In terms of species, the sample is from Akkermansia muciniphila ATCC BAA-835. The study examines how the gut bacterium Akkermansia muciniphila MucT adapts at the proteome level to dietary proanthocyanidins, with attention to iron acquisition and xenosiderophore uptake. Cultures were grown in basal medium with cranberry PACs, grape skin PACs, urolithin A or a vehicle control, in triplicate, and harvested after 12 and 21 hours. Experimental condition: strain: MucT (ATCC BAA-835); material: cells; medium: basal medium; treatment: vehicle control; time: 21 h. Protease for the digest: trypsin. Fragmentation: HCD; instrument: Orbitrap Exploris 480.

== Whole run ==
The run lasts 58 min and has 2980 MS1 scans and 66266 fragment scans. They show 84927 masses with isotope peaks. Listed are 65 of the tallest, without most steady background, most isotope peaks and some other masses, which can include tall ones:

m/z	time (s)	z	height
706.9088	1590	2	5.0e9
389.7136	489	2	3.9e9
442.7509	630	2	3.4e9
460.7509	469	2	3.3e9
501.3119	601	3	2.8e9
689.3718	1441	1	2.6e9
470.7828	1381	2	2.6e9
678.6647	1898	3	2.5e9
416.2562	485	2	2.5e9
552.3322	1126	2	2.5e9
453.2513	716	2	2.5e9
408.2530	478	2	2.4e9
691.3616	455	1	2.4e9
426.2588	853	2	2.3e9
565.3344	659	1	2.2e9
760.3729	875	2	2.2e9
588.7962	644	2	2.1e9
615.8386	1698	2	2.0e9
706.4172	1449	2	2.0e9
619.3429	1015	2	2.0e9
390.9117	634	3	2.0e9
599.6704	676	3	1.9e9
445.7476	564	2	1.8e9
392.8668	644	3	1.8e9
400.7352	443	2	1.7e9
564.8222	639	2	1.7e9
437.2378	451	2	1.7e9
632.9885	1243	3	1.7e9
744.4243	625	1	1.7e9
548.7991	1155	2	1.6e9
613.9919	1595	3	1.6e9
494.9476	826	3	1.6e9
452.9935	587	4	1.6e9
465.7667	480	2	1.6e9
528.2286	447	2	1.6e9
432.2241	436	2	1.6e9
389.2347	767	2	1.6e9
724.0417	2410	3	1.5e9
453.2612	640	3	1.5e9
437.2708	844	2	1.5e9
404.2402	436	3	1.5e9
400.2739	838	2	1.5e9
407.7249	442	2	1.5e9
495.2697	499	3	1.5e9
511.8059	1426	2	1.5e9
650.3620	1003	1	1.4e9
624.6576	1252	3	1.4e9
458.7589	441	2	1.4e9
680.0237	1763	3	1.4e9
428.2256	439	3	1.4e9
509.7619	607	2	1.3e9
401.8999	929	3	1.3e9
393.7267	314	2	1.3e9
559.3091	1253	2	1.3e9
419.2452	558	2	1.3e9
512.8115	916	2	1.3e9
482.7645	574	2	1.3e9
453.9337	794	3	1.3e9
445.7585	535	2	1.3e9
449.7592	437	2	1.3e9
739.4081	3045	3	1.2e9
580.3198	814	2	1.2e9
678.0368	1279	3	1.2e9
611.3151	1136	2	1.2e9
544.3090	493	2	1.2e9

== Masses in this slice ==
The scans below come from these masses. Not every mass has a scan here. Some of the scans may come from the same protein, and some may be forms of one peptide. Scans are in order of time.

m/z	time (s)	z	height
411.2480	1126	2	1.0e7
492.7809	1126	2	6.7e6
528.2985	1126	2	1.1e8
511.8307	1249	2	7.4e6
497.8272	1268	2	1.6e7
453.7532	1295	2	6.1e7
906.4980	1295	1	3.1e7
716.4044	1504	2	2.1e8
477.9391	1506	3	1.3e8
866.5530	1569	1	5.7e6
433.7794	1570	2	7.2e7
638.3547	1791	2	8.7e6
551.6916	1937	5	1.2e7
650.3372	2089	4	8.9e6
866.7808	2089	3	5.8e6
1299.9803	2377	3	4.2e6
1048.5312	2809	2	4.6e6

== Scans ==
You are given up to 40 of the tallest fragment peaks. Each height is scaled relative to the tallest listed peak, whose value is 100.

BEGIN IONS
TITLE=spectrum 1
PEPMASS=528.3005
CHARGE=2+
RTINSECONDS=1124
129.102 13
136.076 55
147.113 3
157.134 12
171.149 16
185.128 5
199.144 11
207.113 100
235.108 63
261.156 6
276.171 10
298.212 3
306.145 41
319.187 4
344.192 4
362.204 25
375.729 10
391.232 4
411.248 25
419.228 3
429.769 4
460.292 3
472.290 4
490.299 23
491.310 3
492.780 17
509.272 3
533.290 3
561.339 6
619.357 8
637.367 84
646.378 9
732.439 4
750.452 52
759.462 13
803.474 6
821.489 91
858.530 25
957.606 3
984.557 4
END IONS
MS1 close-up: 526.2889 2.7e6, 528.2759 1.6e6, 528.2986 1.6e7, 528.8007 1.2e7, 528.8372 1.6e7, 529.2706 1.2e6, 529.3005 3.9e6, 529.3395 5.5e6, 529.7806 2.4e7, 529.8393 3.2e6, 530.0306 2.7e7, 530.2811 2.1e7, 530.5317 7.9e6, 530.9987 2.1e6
Top hit: AYAIFKTGGK (very high, 99%)
Fragment ions: 207.11 a2; 821.49 y8; 637.37 y6; 235.11 b2; 136.08 Y immonium; 750.45 y7; 306.15 b3; 362.20 y4; 411.25 y8^2+; 490.30 y5; 492.78 y9^2+; 129.10 y1-H2O; 157.13 int. AI-CO; 375.73 y7^2+; 276.17 int. FK; 619.36 y6-H2O; 261.16 y3; 803.47 y8-H2O; 185.13 int. AI; 319.19 y6^2+; 984.56 y9; 391.23 a4; 472.29 y5-H2O; 732.44 y7-H2O; 344.19 y4-H2O; 147.11 y1; 419.23 b4; 460.29 int. AIFK
Apparently also in the isolation window: VVVLLEEKK/2 at m/z 528.84, with 199.14 b2; 298.21 b3; 533.29 y4; 646.38 y5; 759.46 y6; 858.53 y7

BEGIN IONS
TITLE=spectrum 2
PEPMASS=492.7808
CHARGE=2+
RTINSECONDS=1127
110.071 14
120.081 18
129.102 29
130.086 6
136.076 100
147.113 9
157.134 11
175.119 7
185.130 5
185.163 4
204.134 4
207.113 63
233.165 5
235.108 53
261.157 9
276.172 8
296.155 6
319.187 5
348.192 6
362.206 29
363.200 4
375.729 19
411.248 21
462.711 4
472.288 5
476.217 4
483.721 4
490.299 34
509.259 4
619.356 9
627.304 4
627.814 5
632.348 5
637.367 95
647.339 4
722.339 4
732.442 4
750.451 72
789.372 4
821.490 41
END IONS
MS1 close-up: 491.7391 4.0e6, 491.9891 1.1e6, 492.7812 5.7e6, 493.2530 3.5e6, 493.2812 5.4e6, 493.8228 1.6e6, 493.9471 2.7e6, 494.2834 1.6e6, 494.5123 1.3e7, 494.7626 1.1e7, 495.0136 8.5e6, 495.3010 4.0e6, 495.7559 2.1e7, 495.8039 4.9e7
Compared with scan 1, the neutral mass is about 71.04 Da lighter. The two peak together, so the shorter may have broken off the longer in the ion source. Recurring here: that scan's y4, y5, y6, y6^2+, y7, y7^2+, y8 and y8^2+. Moved by the same mass: scan 1's b3 to 235.11 (b2 here), b4 to 348.19 (b3 here).
Top hit: YAIFKTGGK (very high, 99%)
Fragment ions: 136.08 Y immonium; 637.37 y6; 750.45 y7; 207.11 a2; 235.11 b2; 821.49 y8; 490.30 y5; 362.21 y4; 129.10 y1-H2O; 411.25 y8^2+; 375.73 y7^2+; 120.08 F immonium; 157.13 int. AI-CO; 147.11 y1; 261.16 y3; 619.36 y6-H2O; 276.17 int. FK; 348.19 b3; 130.09 y1-NH3; 319.19 y6^2+; 472.29 y5-H2O; 185.13 int. AI; 732.44 y7-H2O; 204.13 y2

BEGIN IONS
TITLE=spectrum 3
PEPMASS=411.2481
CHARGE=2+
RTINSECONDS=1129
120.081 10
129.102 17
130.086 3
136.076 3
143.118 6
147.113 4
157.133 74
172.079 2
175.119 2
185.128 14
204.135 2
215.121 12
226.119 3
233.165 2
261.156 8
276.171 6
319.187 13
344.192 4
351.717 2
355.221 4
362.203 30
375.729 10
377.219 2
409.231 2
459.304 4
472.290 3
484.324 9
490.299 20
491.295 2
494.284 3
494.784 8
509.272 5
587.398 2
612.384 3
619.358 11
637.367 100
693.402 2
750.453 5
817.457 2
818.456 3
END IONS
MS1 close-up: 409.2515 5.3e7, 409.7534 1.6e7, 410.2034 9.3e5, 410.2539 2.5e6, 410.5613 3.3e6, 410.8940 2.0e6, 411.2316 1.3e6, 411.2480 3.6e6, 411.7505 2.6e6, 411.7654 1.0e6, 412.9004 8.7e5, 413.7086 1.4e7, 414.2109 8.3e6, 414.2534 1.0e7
Relative to scan 2, this peptide measures about 163.07 Da lighter. The two peak together, so the shorter may have broken off the longer in the ion source. Shared peaks include scan 2's y2, y3, y4, y5, y6, y6^2+, y7 and y7^2+. Moved by the same mass: scan 2's b3 to 185.13 (b2 here).
Top hit: AIFKTGGK (very high, 99%)
Fragment ions: 637.37 y6; 157.13 a2; 362.20 y4; 490.30 y5; 129.10 y1-H2O; 185.13 b2; 319.19 y6^2+; 619.36 y6-H2O; 120.08 F immonium; 375.73 y7^2+; 261.16 y3; 276.17 int. FK; 750.45 y7; 344.19 y4-H2O; 147.11 y1; 472.29 y5-H2O; 130.09 y1-NH3; 204.14 y2; 377.22 int. FKT

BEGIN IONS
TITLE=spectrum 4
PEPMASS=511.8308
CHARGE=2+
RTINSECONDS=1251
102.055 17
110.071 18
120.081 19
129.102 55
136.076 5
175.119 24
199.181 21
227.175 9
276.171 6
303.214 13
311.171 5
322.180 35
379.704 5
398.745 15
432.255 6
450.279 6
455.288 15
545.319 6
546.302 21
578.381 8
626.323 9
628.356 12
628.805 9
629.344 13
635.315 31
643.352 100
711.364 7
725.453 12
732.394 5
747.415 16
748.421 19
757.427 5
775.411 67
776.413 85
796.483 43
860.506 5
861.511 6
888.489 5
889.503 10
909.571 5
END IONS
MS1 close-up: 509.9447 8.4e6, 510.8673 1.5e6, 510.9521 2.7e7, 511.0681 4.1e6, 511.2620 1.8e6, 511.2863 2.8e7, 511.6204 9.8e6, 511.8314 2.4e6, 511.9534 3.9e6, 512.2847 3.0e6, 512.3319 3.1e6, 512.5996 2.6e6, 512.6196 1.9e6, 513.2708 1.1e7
Top hit: IIAFKFKR (very high, 99%)
Fragment ions: 796.48 y6; 175.12 y1; 199.18 a2; 120.08 F immonium; 398.75 y6^2+; 455.29 y7^2+; 303.21 y2; 725.45 y5; 227.18 b2; 578.38 y4; 450.28 y3; 909.57 y7
Apparently also in the isolation window: ARLFGTEIPNEKR/3 at m/z 510.95, with 432.26 y3; 545.32 b5; 546.30 y4; 643.35 y5; 775.41 b7; 888.49 b8

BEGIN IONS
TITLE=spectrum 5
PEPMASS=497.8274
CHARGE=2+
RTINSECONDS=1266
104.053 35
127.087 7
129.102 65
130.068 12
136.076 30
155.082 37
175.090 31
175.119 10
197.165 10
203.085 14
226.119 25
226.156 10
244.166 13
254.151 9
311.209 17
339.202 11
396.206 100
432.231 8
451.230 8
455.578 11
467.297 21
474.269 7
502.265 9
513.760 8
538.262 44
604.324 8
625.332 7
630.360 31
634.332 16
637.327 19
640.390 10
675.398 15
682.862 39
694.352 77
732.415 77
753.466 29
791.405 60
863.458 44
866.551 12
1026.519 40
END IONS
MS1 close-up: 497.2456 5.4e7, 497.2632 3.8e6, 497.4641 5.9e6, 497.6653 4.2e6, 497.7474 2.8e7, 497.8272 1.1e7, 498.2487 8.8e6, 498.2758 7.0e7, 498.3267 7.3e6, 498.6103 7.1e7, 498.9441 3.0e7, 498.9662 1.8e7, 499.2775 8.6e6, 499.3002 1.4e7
Top hit: KIIAFKFK (high, 90%)
Fragment ions: 129.10 y1-H2O; 753.47 y6; 866.55 y7; 640.39 y5
Apparently also in the isolation window: KPGAIYMGGFRAPK/3 at m/z 498.28, with 226.16 b2; 244.17 y2; 467.30 b5; 630.36 b6; 675.40 y6; 732.42 y7; 863.46 y8; 1026.52 y9

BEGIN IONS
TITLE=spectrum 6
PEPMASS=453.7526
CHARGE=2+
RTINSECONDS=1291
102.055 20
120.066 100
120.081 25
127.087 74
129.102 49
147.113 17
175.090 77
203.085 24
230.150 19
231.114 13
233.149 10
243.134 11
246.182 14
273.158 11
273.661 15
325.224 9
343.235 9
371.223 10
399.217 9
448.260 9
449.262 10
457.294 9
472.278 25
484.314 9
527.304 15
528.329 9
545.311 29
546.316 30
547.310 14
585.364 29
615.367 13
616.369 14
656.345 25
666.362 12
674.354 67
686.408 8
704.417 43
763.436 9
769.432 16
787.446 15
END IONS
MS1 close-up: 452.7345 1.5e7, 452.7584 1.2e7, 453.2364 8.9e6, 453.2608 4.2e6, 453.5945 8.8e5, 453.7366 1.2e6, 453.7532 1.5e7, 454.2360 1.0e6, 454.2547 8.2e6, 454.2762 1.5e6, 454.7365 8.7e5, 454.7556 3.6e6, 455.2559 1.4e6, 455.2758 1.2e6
Top hit: AMTKLEIT (high, 95%)
Fragment ions: 120.07 y1; 175.09 a2; 674.35 b6; 704.42 y6; 545.31 b5; 585.36 y5-H2O; 472.28 int. TKLE; 656.35 b6-H2O; 203.09 b2; 102.06 y1-H2O; 230.15 int. TK; 769.43 b7-H2O; 527.30 b5-H2O; 787.45 b7; 243.13 int. LE; 273.16 b5^2+; 233.15 y2; 325.22 int. TKL-H2O; 484.31 int. KLEI; 343.24 int. TKL; 686.41 y6-H2O

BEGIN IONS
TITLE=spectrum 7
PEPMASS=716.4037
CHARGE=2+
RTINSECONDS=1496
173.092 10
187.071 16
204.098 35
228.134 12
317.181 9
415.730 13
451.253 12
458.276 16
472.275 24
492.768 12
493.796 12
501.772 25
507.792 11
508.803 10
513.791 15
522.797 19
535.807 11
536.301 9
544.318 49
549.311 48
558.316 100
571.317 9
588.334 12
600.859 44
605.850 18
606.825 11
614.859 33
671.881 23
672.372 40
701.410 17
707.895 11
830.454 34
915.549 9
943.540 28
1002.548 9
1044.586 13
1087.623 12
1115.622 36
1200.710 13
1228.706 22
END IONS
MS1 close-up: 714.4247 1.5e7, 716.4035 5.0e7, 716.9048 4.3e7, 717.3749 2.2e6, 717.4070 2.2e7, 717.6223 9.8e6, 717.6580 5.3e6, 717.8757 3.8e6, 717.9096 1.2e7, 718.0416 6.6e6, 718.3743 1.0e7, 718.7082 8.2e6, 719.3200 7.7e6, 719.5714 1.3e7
Top hit: RAMTKLEITAINA (very high, 99%)
Fragment ions: 558.32 b10^2+; 549.31 b10-H2O^2+; 1115.62 b10; 204.10 y2; 830.45 b7; 614.86 b11^2+; 943.54 b8; 472.28 b8^2+; 671.88 b12^2+; 1228.71 b11; 522.80 b9^2+; 605.85 b11-H2O^2+; 701.41 b6; 187.07 y2-NH3; 513.79 b9-H2O^2+; 1044.59 b9; 415.73 b7^2+; 1200.71 a11; 228.13 int. IN; 1087.62 a10; 588.33 b5; 707.90 prec-NH3^2+; 173.09 int. TA; 915.55 a8; 317.18 y3

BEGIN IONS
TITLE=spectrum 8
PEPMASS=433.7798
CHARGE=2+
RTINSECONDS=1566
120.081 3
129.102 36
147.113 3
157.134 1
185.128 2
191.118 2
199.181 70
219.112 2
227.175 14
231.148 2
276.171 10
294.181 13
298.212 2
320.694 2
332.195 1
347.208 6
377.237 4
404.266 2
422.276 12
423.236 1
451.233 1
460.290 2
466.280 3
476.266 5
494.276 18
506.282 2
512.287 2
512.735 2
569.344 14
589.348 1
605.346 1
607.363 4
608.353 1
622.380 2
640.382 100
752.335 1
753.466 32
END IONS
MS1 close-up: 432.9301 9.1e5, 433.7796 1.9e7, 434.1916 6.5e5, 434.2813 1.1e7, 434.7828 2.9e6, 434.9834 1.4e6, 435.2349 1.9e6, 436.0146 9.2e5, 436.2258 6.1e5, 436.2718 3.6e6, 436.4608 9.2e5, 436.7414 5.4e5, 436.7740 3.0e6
Relative to scan 4, the neutral mass is about 156.10 Da lighter. The peaks in common include that scan's b2. Moved by the same mass: scan 4's y2 to 147.11 (y1 here), y3 to 294.18 (y2 here), y4 to 422.28 (y3 here), y5 to 569.34 (y4 here), y6 to 640.38 (y5 here).
Top hit: IIAFKFK (very high, 99%)
Fragment ions: 640.38 y5; 199.18 a2; 129.10 y1-H2O; 753.47 y6; 494.28 int. AFKF; 227.18 b2; 569.34 y4; 294.18 y2; 422.28 y3; 276.17 y2-H2O; 347.21 int. AFK; 377.24 y6^2+; 120.08 F immonium; 147.11 y1; 185.13 int. IA; 320.69 y5^2+; 404.27 y3-H2O; 191.12 int. AF-CO; 298.21 b3; 460.29 int. IAFK; 219.11 int. AF; 423.24 int. FKF; 157.13 int. IA-CO; 332.20 int. IAF

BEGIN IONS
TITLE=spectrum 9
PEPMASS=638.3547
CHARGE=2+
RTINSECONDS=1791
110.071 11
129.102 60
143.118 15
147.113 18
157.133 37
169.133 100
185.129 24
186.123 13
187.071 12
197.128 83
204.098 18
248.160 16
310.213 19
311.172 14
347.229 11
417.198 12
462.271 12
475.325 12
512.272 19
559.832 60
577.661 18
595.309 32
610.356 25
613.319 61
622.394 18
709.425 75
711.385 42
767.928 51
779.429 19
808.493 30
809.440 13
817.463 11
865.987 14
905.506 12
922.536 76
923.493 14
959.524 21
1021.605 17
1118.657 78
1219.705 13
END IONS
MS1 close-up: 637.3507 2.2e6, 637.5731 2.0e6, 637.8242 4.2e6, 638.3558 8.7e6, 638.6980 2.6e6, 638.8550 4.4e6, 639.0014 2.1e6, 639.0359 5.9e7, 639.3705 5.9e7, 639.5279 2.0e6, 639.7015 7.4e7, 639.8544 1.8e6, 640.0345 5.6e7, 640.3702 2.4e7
Top hit: AMTKLEITAINA (low, 60%)
Fragment ions: 959.52 b9; 204.10 y2; 187.07 y2-NH3
Apparently also in the isolation window: IAPVISDTPVNVSFKVTK/3 at m/z 639.04, with 147.11 y1; 185.13 b2; 248.16 y2; 347.23 y3; 475.33 y4; 622.39 y5; 709.43 y6; 808.49 y7; 922.54 y8; 1021.61 y9; 1118.66 y10; 1219.71 y11

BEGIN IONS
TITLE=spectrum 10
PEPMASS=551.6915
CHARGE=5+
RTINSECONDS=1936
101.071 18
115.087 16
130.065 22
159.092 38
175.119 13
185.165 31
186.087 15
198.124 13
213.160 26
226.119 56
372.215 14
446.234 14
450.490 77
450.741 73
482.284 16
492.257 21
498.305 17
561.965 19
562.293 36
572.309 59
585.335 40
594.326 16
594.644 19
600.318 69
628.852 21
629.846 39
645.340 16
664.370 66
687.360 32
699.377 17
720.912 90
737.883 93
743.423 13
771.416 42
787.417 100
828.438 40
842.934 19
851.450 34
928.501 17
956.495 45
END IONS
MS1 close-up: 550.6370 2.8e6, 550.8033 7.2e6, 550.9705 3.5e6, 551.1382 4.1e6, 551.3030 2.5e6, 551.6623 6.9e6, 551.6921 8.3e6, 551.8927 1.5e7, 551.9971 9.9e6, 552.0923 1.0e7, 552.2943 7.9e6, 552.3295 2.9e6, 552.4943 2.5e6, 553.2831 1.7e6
Top hit: LREVSWGQPQVTDASHLVVFCARR (very high, 99%)
Fragment ions: 787.42 y14^2+; 737.88 y13^2+; 600.32 y16^3+; 226.12 int. QP; 956.50 b8; 771.42 b6; 585.34 b5; 828.44 b7; 629.85 y11^2+; 159.09 W immonium; 851.45 y15^2+; 687.36 y12^2+; 185.17 int. LV-CO; 213.16 int. LV; 492.26 y13^3+; 842.93 y15-NH3^2+; 101.07 Q immonium; 928.50 a8; 498.31 b4; 594.33 y10^2+; 482.28 y8^2+; 186.09 int. GQ; 175.12 y1; 743.42 a6; 198.12 int. QP-CO

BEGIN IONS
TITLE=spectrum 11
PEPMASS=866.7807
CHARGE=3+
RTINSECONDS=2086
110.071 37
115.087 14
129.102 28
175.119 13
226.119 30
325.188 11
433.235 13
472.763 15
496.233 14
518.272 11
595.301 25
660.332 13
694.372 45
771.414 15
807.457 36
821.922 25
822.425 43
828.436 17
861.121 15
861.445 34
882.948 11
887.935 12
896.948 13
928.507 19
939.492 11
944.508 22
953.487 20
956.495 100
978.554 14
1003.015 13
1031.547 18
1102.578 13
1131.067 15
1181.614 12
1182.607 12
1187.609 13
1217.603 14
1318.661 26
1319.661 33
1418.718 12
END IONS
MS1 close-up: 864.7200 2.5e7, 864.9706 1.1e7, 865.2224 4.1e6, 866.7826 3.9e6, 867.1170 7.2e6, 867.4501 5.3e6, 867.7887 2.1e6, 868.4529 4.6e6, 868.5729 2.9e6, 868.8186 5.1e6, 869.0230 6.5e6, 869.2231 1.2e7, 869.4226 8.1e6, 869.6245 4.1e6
Compared with scan 10, this peptide measures about 156.10 Da lighter. The peaks in common include scan 10's b6, b7, b8 and y1.
Top hit: LREVSWGQPQVTDASHLVVFCAR (very high, 99%)
Fragment ions: 956.50 b8; 694.37 y6; 822.43 y15^2+ iso1; 110.07 H immonium; 807.46 y7; 1319.66 y12 iso1; 226.12 int. QP; 1318.66 y12; 821.92 y15^2+; 595.30 y5; 944.51 y8; 1031.55 y9; 828.44 b7; 771.41 b6; 472.76 y8^2+; 1217.60 y11; 496.23 y4; 175.12 y1; 1102.58 y10; 1182.61 b10 iso1; 1181.61 b10; 887.94 b16-NH3^2+; 325.19 int. PQV; 518.27 b9-H2O^2+

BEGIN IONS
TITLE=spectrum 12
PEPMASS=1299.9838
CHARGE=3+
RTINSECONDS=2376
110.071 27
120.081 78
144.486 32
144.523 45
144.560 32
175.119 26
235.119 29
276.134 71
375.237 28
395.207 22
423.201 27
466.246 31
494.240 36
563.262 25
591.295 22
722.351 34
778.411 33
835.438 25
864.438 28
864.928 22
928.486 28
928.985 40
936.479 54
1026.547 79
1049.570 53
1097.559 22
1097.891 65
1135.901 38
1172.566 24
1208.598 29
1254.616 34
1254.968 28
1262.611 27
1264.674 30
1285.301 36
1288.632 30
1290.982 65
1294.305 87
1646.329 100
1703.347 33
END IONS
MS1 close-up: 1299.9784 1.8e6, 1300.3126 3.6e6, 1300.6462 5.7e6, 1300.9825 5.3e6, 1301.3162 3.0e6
Top hit: unknown

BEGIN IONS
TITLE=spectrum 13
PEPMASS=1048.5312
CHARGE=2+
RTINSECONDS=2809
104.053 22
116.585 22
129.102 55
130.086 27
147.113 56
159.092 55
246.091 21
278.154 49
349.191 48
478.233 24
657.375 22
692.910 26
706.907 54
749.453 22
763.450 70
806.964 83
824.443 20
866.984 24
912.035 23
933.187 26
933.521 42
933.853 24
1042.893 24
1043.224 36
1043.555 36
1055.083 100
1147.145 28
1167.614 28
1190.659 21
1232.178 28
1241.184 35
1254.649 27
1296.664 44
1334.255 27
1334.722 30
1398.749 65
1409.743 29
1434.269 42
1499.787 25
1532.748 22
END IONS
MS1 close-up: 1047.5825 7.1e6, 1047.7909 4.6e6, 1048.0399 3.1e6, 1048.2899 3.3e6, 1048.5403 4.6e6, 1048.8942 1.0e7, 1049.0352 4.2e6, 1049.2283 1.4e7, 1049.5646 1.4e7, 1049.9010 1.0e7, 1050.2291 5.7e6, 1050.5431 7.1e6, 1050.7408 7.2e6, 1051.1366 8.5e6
Top hit: MNAQELIETLEWRYATK (high, 90%)
Fragment ions: 147.11 y1; 159.09 W immonium; 129.10 y1-H2O; 1296.66 y10; 1409.74 y11; 1167.61 y9; 130.09 y1-NH3; 104.05 M immonium; 246.09 b2; 824.44 y6

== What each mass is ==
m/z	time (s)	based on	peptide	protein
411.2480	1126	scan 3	AIFKTGGK	rplU
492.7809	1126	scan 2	YAIFKTGGK	rplU
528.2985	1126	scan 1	AYAIFKTGGK	rplU
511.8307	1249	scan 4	IIAFKFKR	rplU
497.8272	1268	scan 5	KIIAFKFK	rplU
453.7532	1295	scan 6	AMTKLEIT	rplU
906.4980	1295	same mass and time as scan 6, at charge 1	AMTKLEIT	rplU
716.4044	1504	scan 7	RAMTKLEITAINA	rplU
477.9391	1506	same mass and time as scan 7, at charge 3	RAMTKLEITAINA	rplU
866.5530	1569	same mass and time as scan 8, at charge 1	IIAFKFK	rplU
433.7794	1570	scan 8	IIAFKFK	rplU
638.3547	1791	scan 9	AMTKLEITAINA (uncertain)	rplU, if the peptide is right
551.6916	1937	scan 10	LREVSWGQPQVTDASHLVVFCARR	Nitroreductase (B2UKY9)
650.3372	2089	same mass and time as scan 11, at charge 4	LREVSWGQPQVTDASHLVVFCAR	Nitroreductase (B2UKY9)
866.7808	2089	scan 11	LREVSWGQPQVTDASHLVVFCAR	Nitroreductase (B2UKY9)
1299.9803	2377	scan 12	unknown	-
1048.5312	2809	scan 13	MNAQELIETLEWRYATK	Nitroreductase (B2UKY9)

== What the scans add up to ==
- Scans 1, 2, 3, 4, 5, 6, 7 and 8: 8 peptides of Large ribosomal subunit protein bL21 (rplU, B2UNV2). These scans cover residues 2-11, 73-81 and 93-105 of its 105 residues. Scan 9 may belong here too.
- Scans 10, 11 and 13: 3 peptides of Nitroreductase (Amuc_1440, B2UKY9). These scans cover residues 3-19 and 65-88 of its 215 residues.